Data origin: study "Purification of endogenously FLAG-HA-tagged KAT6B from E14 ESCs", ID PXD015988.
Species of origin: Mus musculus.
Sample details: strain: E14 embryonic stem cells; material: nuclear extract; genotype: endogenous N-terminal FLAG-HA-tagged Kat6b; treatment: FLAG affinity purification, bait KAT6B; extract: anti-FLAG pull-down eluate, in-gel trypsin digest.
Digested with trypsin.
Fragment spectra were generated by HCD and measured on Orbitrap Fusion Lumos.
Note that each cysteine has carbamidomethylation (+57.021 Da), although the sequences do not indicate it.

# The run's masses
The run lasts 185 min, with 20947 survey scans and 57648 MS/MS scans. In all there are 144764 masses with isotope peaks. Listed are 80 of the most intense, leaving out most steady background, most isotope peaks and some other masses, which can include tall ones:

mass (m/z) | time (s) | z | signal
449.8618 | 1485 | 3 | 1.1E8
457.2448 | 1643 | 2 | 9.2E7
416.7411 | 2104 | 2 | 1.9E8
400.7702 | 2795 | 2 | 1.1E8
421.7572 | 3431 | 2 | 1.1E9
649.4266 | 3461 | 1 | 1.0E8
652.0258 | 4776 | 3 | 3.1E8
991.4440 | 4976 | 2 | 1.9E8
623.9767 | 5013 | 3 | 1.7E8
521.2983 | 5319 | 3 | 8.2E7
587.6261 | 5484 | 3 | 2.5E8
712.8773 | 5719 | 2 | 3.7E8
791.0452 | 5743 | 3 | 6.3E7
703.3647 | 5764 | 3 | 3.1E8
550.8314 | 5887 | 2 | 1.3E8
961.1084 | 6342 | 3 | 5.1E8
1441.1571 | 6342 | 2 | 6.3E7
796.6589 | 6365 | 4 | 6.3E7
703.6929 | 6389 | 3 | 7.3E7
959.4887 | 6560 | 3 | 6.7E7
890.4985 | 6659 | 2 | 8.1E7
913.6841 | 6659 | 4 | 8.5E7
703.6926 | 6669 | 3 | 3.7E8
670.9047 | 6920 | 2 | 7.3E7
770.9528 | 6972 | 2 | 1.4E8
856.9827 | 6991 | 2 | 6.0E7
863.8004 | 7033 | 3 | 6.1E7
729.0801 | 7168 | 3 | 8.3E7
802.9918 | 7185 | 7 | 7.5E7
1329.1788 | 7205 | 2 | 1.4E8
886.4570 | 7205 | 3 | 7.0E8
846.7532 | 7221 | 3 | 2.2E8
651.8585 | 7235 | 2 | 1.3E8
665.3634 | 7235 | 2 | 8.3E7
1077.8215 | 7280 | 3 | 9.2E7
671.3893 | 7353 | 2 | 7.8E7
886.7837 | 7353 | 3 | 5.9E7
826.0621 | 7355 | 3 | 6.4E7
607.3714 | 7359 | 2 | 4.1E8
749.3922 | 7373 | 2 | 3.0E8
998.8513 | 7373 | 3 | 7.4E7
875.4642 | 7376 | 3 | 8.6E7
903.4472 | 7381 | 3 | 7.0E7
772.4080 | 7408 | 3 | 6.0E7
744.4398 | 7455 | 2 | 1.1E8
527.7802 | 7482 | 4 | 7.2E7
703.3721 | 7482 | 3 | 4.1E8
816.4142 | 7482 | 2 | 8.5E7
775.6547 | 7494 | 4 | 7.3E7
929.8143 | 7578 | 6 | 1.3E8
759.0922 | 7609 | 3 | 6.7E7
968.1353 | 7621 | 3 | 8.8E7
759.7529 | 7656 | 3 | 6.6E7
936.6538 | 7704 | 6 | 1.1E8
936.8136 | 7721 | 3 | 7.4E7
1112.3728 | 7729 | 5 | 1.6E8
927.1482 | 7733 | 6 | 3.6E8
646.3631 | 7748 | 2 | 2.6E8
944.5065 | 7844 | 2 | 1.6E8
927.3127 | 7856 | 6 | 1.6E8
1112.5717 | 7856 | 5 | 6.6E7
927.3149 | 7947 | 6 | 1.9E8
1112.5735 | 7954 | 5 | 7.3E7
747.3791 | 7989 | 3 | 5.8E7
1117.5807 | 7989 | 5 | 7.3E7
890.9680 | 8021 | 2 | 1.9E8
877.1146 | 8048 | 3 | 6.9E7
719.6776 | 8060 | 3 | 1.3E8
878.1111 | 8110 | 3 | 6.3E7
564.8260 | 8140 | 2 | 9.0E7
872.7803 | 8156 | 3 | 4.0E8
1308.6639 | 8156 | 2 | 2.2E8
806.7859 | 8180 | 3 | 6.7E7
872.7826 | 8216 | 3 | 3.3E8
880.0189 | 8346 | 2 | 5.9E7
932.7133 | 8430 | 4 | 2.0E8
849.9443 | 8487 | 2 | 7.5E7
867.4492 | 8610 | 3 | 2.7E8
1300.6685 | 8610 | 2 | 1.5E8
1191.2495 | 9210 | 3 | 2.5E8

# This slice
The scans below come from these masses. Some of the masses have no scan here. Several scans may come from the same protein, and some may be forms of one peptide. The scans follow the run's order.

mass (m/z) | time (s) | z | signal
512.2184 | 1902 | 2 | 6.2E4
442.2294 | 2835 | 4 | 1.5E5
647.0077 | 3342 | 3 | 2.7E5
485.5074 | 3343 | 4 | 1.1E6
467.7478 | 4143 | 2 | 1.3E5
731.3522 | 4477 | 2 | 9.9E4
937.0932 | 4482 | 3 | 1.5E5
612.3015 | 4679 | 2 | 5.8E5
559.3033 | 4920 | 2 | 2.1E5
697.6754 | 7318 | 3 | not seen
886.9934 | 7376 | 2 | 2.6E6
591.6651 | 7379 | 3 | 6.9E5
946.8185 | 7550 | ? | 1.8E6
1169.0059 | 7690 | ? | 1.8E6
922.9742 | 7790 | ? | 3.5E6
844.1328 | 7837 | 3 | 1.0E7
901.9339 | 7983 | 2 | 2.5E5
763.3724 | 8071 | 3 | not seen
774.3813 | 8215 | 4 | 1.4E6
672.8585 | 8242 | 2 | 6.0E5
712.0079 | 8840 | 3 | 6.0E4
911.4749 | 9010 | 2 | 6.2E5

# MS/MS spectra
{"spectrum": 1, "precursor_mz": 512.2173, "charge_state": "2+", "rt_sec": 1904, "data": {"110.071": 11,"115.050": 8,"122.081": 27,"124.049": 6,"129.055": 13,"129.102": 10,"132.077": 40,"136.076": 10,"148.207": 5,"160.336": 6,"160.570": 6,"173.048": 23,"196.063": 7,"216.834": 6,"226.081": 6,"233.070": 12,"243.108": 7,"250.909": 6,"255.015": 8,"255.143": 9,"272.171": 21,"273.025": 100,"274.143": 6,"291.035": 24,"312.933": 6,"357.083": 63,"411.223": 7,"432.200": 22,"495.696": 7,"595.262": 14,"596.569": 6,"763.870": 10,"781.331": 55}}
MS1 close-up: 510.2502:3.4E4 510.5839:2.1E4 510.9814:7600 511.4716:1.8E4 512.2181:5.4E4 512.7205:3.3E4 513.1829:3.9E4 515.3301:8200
Best match: NQGEYCPR
ID confidence: 99%
Competing matches: none in contention
Protein: Probable helicase senataxin (Setx, A2AKX3)
Identified fragments:
y2: 272.171
y3: 432.200
y4: 595.262
y6: 781.331
b2: 243.108
y2-NH3: 255.143
b2-NH3: 226.081
imm(Y): 136.076

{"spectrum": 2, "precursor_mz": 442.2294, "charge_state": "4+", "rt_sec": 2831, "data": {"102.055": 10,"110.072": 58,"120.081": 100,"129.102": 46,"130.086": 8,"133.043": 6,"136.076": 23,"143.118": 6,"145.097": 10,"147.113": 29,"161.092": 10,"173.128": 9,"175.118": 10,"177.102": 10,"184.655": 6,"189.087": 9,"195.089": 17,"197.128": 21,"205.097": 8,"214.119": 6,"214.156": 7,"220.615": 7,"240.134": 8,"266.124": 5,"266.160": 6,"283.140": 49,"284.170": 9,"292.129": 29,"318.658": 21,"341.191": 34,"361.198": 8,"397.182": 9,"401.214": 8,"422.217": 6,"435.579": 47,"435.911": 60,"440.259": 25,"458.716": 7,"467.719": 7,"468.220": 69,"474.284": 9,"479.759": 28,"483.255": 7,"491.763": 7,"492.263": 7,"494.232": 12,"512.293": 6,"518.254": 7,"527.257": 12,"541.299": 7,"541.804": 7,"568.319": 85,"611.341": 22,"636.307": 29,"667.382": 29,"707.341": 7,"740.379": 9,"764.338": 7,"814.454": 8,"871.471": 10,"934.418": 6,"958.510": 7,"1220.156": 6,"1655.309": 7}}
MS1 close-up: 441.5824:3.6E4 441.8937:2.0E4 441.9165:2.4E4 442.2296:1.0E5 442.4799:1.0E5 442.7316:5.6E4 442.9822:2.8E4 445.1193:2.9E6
Best match: TSHAAPAATSGFVGAVGHK
ID confidence: 99%
Competing matches: none in contention
Protein: Peroxisomal multifunctional enzyme type 2 (Hsd17b4, P51660)
Identified fragments:
y1: 147.113
y2: 284.170
y3: 341.191
y4: 440.259
y6: 568.319
y7: 667.382
y8: 814.454
y9: 871.471
y10: 958.510
y10^2: 479.759
y13^3: 401.214
b2: 189.087
b4: 397.182
b5: 468.220
b6^2: 283.140
b7: 636.307
b7^2: 318.658
b8: 707.341
y1-H2O: 129.102
y1-NH3: 130.086
y2-H2O: 266.160
b11-H2O^2: 467.719
a2: 161.092
internal GF-CO: 177.102
internal GH: 195.089
internal GF: 205.097
internal AAP: 240.134
internal SGF: 292.129
imm(H): 110.072
imm(F): 120.081

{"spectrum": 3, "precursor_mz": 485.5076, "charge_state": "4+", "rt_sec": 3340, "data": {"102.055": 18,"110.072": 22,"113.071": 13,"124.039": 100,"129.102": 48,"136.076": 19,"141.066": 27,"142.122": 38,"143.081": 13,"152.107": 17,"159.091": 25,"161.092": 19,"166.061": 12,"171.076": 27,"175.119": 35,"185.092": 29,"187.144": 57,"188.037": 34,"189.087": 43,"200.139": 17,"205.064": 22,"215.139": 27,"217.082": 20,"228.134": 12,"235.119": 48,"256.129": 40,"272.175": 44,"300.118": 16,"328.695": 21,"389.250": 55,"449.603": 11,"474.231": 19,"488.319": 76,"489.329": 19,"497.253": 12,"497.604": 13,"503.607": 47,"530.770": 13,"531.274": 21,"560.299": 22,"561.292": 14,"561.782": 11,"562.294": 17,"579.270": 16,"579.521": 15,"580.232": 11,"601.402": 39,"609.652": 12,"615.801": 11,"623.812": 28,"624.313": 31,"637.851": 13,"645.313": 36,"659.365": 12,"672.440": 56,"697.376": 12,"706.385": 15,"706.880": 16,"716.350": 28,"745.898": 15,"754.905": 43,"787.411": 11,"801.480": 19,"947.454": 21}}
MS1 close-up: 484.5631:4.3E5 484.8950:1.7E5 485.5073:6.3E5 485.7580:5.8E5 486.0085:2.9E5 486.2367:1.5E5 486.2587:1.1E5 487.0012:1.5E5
Best match: LTSEPHTEDKEALVTIR
ID confidence: 99%
Competing matches: none in contention
Protein: Ataxin-10 (Atxn10, P28658)
Identified fragments:
y1: 175.119
y3: 389.250
y4: 488.319
y5: 601.402
y6: 672.440
y7: 801.480
y11^2: 637.851
y12^2: 706.385
y13^2: 754.905
y13^3: 503.607
b2: 215.139
y12-H2O^2: 697.376
y13-H2O^2: 745.898
a2: 187.144
internal PHTED: 580.232
imm(E): 102.055
imm(H): 110.072
y12^2 M+1: 706.880

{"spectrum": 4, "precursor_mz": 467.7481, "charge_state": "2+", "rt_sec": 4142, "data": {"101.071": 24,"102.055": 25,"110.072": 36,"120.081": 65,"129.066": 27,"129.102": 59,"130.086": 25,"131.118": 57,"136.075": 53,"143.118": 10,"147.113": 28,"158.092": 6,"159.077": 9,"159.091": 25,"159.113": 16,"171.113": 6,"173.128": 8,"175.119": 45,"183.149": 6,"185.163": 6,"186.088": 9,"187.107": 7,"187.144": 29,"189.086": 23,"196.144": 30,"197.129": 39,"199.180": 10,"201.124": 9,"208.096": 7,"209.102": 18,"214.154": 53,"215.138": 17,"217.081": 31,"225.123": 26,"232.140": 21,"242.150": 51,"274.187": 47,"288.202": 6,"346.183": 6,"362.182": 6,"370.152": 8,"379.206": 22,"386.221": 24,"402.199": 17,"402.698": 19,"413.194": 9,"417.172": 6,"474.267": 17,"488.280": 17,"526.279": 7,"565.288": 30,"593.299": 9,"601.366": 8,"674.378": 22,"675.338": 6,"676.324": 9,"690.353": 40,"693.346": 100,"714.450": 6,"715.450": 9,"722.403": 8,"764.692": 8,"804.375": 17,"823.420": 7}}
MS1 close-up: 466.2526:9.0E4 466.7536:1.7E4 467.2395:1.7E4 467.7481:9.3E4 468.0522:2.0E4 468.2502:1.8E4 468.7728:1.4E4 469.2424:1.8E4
Best match: LQQWFGR
ID confidence: 90%
Competing matches: none in contention
Protein: F-box only protein 15 (Fbxo15, Q9QZN0)
Identified fragments:
y1: 175.119
y2: 232.140
y3: 379.206
y4: 565.288
y5: 693.346
b2: 242.150
y1-NH3: 158.092
y3-NH3: 362.182
y5-NH3: 676.324
y6-NH3: 804.375
b2-NH3: 225.123
a2: 214.154
imm(Q): 101.071
imm(F): 120.081
imm(W): 159.091

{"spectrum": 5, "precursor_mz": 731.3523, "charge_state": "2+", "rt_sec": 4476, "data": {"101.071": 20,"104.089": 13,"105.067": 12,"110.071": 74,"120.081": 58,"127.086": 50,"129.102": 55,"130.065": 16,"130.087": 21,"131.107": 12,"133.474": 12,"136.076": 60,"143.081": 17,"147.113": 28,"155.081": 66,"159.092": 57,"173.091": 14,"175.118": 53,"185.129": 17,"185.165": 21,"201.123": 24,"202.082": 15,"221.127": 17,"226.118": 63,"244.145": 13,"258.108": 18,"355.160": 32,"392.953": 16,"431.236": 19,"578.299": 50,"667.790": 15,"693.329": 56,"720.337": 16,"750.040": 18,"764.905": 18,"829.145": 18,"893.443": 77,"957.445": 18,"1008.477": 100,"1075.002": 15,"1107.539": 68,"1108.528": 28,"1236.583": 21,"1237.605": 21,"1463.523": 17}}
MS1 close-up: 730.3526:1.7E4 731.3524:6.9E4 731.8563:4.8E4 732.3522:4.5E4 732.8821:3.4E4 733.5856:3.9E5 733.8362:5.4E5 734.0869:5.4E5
Best match: GPAEVDTVDAFQGR
ID confidence: 98%
Competing matches: none in contention
Protein: Probable helicase senataxin (Setx, A2AKX3)
Identified fragments:
y1: 175.118
y5: 578.299
y6: 693.329
y8: 893.443
y9: 1008.477
y10: 1107.539
y11: 1236.583
b2: 155.081
b3: 226.118
b4: 355.160
a2: 127.086
internal TV: 201.123
imm(Q): 101.071
imm(F): 120.081

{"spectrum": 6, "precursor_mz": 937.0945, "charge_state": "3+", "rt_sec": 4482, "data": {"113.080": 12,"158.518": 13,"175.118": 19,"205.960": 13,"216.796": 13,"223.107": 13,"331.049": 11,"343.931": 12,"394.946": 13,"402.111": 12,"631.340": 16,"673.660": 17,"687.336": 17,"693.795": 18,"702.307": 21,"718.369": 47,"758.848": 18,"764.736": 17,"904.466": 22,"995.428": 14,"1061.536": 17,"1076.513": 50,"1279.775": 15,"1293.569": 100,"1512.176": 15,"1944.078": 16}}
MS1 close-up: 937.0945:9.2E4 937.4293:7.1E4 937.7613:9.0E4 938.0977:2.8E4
Best match: SYVTHVADSTNNNLGCGDSVSEEVVR
ID confidence: 90%
Competing matches: none in contention
Protein: Probable helicase senataxin (Setx, A2AKX3)
Identified fragments:
y1: 175.118
y5: 631.340
y6: 718.369
y8: 904.466
y10: 1076.513
y12: 1293.569
b6: 687.336
b13^2: 702.307
b14^2: 758.848
b13-NH3^2: 693.795
a2: 223.107

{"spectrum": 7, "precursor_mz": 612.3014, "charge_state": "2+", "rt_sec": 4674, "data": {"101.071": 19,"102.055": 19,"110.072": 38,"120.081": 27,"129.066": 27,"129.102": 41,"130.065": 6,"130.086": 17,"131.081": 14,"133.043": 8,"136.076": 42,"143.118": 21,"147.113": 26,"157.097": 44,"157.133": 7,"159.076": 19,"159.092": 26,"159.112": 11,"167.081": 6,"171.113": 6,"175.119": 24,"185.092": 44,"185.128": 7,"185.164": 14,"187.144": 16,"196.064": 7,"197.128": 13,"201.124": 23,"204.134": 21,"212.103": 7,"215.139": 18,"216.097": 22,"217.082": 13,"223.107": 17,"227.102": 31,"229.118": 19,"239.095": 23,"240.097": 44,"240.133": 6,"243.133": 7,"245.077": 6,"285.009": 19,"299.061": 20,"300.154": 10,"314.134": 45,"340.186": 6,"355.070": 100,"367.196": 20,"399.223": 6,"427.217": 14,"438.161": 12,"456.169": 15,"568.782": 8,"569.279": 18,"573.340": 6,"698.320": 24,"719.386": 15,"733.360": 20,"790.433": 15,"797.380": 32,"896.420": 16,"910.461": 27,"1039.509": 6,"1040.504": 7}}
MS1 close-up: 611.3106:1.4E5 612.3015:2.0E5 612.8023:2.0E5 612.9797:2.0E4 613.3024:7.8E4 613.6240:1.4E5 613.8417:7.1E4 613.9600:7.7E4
Best match: SPELVEAMYGK
ID confidence: 99%
Competing matches: none in contention
Protein: Ataxin-10 (Atxn10, P28658)
Identified fragments:
y1: 147.113
y2: 204.134
y3: 367.196
y5: 569.279
y6: 698.320
y7: 797.380
y8: 910.461
y9: 1039.509
y10^2: 568.782
b2: 185.092
b3: 314.134
b4: 427.217
y1-H2O: 129.102
y1-NH3: 130.086
b2-H2O: 167.081
a2: 157.097
a4: 399.223
internal VEA: 300.154
internal PEL: 340.186
imm(E): 102.055
imm(Y): 136.076
y9 M+1: 1040.504

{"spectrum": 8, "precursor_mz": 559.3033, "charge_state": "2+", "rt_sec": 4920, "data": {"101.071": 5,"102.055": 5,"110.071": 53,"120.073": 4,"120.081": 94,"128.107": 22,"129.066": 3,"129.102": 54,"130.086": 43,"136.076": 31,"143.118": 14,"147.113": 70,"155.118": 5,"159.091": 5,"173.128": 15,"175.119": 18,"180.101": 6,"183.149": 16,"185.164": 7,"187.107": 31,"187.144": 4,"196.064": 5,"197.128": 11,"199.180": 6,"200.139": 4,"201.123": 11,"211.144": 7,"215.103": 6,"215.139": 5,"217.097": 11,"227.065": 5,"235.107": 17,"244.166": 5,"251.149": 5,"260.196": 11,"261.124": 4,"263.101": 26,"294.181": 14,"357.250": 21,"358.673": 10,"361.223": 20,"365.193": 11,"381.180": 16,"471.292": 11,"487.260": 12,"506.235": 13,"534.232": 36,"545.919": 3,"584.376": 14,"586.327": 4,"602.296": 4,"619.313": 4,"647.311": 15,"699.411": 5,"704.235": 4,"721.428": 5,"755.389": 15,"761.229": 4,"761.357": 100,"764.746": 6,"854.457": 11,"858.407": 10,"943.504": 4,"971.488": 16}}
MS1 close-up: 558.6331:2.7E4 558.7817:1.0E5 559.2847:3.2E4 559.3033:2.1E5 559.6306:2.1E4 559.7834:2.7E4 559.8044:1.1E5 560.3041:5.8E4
Best match: [-17.0265]-QDGLHLNPLK
ID confidence: 99%
Competing matches: none in contention
Protein: Protein CMSS1 (Cmss1, Q9CZT6)
Identified fragments:
y1: 147.113
y2: 260.196
y3: 357.250
y4: 471.292
y5: 584.376
y6: 721.428
y6^2: 361.223
b2: 227.065
b5: 534.232
b6: 647.311
b7: 761.357
b7^2: 381.180
b8: 858.407
b9: 971.488
y1-H2O: 129.102
y1-NH3: 130.086
a5: 506.235
a9: 943.504
internal PL-CO: 183.149
internal PL: 211.144
internal LH: 251.149
internal HLN: 365.193
imm(Q): 101.071
imm(H): 110.071

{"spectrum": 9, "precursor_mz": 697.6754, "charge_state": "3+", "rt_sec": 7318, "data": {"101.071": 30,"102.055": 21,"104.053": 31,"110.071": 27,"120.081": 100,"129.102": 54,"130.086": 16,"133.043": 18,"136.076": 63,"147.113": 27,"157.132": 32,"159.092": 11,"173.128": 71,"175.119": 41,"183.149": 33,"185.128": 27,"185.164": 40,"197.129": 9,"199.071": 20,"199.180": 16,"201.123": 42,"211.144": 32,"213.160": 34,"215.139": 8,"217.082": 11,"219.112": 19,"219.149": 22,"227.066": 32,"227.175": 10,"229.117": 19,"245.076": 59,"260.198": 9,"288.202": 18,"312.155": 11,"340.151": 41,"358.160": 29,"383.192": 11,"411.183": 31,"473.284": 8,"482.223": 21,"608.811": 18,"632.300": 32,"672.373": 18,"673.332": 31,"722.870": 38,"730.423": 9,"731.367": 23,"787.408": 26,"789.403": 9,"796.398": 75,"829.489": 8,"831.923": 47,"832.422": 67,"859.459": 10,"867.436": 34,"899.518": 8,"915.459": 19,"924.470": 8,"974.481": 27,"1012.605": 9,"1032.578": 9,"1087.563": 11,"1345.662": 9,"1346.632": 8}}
Best match: EDLAAFVEELDKVEAQER
ID confidence: 99%
Competing matches: none in contention
Protein: DNA topoisomerase 2-beta (Top2b, Q64511)
Identified fragments:
y1: 175.119
y5: 632.300
y6: 731.367
y7: 859.459
y8: 974.481
y9: 1087.563
y10^2: 608.811
y11: 1345.662
y11^2: 673.332
y12^2: 722.870
y13^2: 796.398
y14^2: 831.923
y15^2: 867.436
b2: 245.076
b3: 358.160
y13-H2O^2: 787.408
y16-NH3^2: 915.459
b2-H2O: 227.066
b3-H2O: 340.151
b4-H2O: 411.183
b5-H2O: 482.223
a1: 102.055
a2: 217.082
internal LA-CO: 157.132
internal LA: 185.128
internal DL-CO: 201.123
internal AF: 219.112
internal DL: 229.117
imm(Q): 101.071
imm(F): 120.081
y14^2 M+1: 832.422

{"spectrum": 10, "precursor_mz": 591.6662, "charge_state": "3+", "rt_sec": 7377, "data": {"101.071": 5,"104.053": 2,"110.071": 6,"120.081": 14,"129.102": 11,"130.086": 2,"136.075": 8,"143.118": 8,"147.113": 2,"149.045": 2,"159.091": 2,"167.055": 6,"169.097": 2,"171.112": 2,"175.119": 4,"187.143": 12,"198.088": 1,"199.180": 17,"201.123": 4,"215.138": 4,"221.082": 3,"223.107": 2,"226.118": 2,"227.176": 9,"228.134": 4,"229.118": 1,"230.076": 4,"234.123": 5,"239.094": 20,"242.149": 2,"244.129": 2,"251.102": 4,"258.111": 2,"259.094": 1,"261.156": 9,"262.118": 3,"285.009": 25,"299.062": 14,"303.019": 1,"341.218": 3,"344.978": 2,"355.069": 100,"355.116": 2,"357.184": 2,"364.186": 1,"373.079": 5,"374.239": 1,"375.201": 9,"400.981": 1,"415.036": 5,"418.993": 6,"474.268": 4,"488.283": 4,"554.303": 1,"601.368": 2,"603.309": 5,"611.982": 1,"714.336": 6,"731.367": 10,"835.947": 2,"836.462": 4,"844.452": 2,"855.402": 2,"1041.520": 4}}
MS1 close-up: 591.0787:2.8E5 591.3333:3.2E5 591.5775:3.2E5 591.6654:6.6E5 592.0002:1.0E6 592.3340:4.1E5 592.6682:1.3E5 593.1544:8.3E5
Best match: ILNFLLNTLQENVNK
ID confidence: 99%
Competing matches: none in contention
Protein: Exportin-5 (Xpo5, Q924C1)
Identified fragments:
y1: 147.113
y2: 261.156
y4: 474.268
y5: 603.309
y6: 731.367
y7: 844.452
b2: 227.176
b3: 341.218
b4: 488.283
b5: 601.368
y1-H2O: 129.102
y1-NH3: 130.086
y2-NH3: 244.129
y6-NH3: 714.336
y6-H2O^2: 357.184
y9-H2O: 1041.520
a2: 199.180
internal LNF: 375.201
imm(Q): 101.071
imm(F): 120.081

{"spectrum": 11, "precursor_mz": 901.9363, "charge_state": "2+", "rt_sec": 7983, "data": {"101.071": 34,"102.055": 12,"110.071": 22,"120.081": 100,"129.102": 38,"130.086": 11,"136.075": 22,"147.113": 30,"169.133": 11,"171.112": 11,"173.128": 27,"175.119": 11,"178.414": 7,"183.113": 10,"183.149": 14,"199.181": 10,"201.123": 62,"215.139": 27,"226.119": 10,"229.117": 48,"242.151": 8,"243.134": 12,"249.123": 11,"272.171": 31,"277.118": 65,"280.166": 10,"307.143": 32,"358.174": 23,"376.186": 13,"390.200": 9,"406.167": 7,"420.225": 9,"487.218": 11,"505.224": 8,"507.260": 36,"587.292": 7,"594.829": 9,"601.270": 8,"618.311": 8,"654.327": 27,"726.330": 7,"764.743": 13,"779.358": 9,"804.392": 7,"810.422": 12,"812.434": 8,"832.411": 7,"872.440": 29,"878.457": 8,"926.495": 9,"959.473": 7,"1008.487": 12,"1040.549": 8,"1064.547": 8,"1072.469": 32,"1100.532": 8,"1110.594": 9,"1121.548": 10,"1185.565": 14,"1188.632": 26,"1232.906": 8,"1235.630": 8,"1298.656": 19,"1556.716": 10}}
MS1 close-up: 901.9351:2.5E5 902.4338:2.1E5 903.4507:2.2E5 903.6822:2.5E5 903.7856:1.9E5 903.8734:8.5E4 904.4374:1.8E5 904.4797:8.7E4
Best match: EVFELLDM[+15.9949]GVFSLCK
ID confidence: 99%
Competing matches: none in contention
Protein: Protein CMSS1 (Cmss1, Q9CZT6)
Identified fragments:
y1: 147.113
y2: 307.143
y3: 420.225
y4: 507.260
y5: 654.327
y7: 810.422
y9: 1072.469
y10: 1185.565
y11: 1298.656
b2: 229.117
b3: 376.186
b4: 505.224
b5: 618.311
y1-H2O: 129.102
y1-NH3: 130.086
y13-NH3^2: 779.358
b3-H2O: 358.174
b4-H2O: 487.218
a1: 102.055
a2: 201.123
internal EL-CO: 215.139
internal EL: 243.134
internal FE-CO: 249.123
internal FE: 277.118
internal FEL: 390.200
imm(F): 120.081

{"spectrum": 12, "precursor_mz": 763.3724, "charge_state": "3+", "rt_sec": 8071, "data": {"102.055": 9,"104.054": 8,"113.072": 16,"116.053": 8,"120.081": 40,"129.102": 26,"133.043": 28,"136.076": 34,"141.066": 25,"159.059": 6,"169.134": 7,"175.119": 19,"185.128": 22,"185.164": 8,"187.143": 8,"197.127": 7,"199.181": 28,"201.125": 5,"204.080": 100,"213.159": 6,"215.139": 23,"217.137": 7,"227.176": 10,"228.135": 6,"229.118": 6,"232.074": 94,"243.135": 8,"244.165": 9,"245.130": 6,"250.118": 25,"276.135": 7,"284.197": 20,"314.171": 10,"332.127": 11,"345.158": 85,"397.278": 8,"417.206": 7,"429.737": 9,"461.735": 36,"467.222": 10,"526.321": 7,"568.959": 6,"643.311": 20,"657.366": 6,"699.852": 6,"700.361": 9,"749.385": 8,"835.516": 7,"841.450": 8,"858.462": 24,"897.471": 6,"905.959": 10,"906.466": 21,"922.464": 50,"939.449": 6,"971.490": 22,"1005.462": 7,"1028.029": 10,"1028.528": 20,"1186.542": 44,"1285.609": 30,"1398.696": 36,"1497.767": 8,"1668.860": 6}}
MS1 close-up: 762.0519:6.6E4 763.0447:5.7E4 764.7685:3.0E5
Best match: CALMEALVLVSNQFKDYER at M+2
ID confidence: 90%
Competing matches: none in contention
Protein: Exportin-5 (Xpo5, Q924C1)
Identified fragments:
y1: 175.119
y3: 467.222
y9: 1186.542
y10: 1285.609
y10^2: 643.311
y11: 1398.696
y11^2: 699.852
y12: 1497.767
y12^2: 749.385
y14^2: 841.450
y16^2: 971.490
y17^2: 1028.029
b2: 232.074
b3: 345.158
a1: 133.043
a2: 204.080
internal AL: 185.128
internal LV-CO: 185.164
internal LV: 213.159
internal LM-CO: 217.137
internal LM: 245.130
internal QF: 276.135
internal ALV: 284.197
internal EAL: 314.171
internal MEA: 332.127
internal ALVL: 397.278
imm(E): 102.055
imm(M): 104.054
imm(F): 120.081
imm(Y): 136.076
y17^2 M+1: 1028.528

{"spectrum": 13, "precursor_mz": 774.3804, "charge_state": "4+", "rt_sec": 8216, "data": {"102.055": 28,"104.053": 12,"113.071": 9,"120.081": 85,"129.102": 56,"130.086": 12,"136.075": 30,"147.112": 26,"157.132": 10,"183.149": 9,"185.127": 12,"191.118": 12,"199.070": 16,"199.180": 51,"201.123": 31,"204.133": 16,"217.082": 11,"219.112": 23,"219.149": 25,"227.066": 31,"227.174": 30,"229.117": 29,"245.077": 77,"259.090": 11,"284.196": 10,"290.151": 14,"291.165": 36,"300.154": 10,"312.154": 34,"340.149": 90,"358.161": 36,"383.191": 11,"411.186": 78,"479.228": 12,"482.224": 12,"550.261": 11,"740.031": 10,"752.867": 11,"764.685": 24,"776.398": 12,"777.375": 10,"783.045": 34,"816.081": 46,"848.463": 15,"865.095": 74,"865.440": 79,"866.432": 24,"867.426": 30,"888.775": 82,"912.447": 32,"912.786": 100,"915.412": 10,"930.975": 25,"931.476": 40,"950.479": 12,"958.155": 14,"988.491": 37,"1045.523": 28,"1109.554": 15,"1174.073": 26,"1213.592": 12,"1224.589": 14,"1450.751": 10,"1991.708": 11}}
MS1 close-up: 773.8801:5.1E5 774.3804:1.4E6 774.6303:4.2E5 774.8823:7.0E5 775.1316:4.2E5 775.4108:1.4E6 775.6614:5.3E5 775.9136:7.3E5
Best match: EDLAAFVEELDKVEAQEREDILAGMSGK at M+2
ID confidence: 99%
Competing matches: none in contention
Protein: DNA topoisomerase 2-beta (Top2b, Q64511)
Identified fragments:
y1: 147.112
y2: 204.133
y3: 291.165
y5: 479.228
y6: 550.261
y14^2: 752.867
y17^2: 930.975
y18^2: 988.491
y20^2: 1109.554
y20^3: 740.031
y21^2: 1174.073
y21^3: 783.045
y22^3: 816.081
y23^3: 865.095
y24^3: 888.775
y25^3: 912.447
b2: 245.077
b3: 358.161
y1-H2O: 129.102
y1-NH3: 130.086
b2-H2O: 227.066
b3-H2O: 340.149
b4-H2O: 411.186
b5-H2O: 482.224
a1: 102.055
a2: 217.082
internal LA-CO: 157.132
internal LA: 185.127
internal AF-CO: 191.118
internal IL-CO: 199.180
internal DL-CO: 201.123
internal AF: 219.112
internal IL: 227.174
internal DL: 229.117
internal EE: 259.090
internal AAF: 290.151
internal DLA: 300.154
imm(M): 104.053
imm(F): 120.081
y25^3 M+1: 912.786
y17^2 M+1: 931.476

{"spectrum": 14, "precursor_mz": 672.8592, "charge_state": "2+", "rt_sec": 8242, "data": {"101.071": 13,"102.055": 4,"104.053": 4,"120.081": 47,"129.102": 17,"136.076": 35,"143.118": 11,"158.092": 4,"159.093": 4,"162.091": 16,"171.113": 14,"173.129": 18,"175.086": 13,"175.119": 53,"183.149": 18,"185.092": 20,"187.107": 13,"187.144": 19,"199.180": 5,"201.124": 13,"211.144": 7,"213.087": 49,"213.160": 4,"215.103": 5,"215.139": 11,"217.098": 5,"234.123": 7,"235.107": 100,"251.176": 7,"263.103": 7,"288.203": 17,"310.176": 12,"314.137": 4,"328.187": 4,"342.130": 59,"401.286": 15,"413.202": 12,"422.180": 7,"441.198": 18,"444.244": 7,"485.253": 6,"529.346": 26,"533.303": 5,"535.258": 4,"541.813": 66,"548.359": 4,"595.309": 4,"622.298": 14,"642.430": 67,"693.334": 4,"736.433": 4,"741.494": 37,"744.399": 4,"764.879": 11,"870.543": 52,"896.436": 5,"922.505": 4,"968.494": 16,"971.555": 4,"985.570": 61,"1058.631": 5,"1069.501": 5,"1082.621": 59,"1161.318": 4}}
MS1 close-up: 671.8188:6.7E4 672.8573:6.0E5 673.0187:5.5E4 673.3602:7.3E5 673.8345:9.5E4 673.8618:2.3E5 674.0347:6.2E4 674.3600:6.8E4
Best match: DFPDEVLQLIR
ID confidence: 99%
Competing matches: none in contention
Protein: Mitochondrial tRNA methylthiotransferase CDK5RAP1 (Cdk5rap1, Q8BTW8)
Identified fragments:
y1: 175.119
y2: 288.203
y3: 401.286
y4: 529.346
y5: 642.430
y6: 741.494
y7: 870.543
y8: 985.570
y9: 1082.621
y9^2: 541.813
b2: 263.103
y1-NH3: 158.092
y9-NH3^2: 533.303
a2: 235.107
internal PD-CO: 185.092
internal PD: 213.087
internal VL: 213.160
internal PDE: 342.130
internal PDEV: 441.198
imm(Q): 101.071
imm(E): 102.055
imm(F): 120.081

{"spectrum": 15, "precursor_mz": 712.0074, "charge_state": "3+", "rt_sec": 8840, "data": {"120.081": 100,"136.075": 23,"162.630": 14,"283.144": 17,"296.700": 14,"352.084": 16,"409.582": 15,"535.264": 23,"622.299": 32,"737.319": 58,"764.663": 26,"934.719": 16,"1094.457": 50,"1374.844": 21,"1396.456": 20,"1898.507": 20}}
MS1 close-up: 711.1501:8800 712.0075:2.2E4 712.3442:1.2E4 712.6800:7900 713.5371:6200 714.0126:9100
Best match: FYSPATIFIDEIDSICSR
ID confidence: 60%
Competing matches: none in contention
Protein: Katanin p60 ATPase-containing subunit A1 (Katna1, Q9WV86), if the peptide is right
Identified fragments:
y4: 535.264
y5: 622.299
y6: 737.319
y9: 1094.457
a2: 283.144
imm(F): 120.081
imm(Y): 136.075

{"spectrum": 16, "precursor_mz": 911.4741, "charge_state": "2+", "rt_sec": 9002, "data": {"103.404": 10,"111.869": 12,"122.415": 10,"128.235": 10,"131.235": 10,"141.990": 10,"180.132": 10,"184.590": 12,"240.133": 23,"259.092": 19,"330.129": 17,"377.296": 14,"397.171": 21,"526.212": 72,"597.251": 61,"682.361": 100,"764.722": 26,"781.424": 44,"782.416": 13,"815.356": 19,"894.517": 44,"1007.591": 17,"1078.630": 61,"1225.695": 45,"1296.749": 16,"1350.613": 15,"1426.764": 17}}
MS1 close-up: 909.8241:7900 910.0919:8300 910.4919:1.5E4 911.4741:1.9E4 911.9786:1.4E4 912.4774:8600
Best match: [-17.0265]-QGVEEAFALLVHEIQR
ID confidence: 99%
Competing matches: none in contention
Protein: GTPase ERas (Eras, Q7TN89)
Identified fragments:
y5: 682.361
y6: 781.424
y7: 894.517
y8: 1007.591
y9: 1078.630
y10: 1225.695
y11: 1296.749
b4: 397.171
b5: 526.212
b6: 597.251
b8: 815.356
a3: 240.133
internal EE: 259.092
internal EEA: 330.129

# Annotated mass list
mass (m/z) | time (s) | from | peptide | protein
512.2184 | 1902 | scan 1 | NQGEYCPR | Setx
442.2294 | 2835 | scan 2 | TSHAAPAATSGFVGAVGHK | Hsd17b4
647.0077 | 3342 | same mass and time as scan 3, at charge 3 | LTSEPHTEDKEALVTIR | Atxn10
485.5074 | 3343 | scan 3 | LTSEPHTEDKEALVTIR | Atxn10
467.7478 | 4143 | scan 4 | LQQWFGR | Fbxo15
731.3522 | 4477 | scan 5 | GPAEVDTVDAFQGR | Setx
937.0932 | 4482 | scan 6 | SYVTHVADSTNNNLGCGDSVSEEVVR | Setx
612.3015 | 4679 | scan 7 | SPELVEAMYGK | Atxn10
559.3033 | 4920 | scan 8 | [-17.0265]-QDGLHLNPLK | Cmss1
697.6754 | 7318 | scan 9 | EDLAAFVEELDKVEAQER | Top2b
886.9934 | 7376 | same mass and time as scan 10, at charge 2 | ILNFLLNTLQENVNK | Xpo5
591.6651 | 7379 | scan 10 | ILNFLLNTLQENVNK | Xpo5
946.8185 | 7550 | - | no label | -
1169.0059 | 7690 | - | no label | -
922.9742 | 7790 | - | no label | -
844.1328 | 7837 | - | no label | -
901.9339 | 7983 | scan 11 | EVFELLDM[+15.9949]GVFSLCK | Cmss1
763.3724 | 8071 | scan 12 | CALMEALVLVSNQFKDYER at M+2 | Xpo5
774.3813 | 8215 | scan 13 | EDLAAFVEELDKVEAQEREDILAGMSGK at M+2 | Top2b
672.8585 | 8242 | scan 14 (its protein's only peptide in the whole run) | DFPDEVLQLIR | Cdk5rap1 (rests on one peptide)
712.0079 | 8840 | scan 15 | FYSPATIFIDEIDSICSR (uncertain) | Katna1, if the peptide is right
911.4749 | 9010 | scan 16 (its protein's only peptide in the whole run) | [-17.0265]-QGVEEAFALLVHEIQR | Eras (rests on one peptide)

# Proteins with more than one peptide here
- Scans 1, 5 and 6: 3 peptides of Probable helicase senataxin (Setx, A2AKX3). These scans cover residues 1097-1122, 1540-1547 and 2343-2356 of its 2646 residues.
- Scans 3 and 7: 2 peptides of Ataxin-10 (Atxn10, P28658). These scans cover residues 227-237 and 289-305 of its 475 residues.
- Scans 8 and 11: 2 peptides of Protein CMSS1 (Cmss1, Q9CZT6). These scans cover residues 219-228 and 253-267 of its 276 residues.
- Scans 9 and 13: 2 peptides of DNA topoisomerase 2-beta (Top2b, Q64511). These scans cover residues 1175-1202 of its 1612 residues.
- Scans 10 and 12: 2 peptides of Exportin-5 (Xpo5, Q924C1). These scans cover residues 189-203 and 646-664 of its 1204 residues.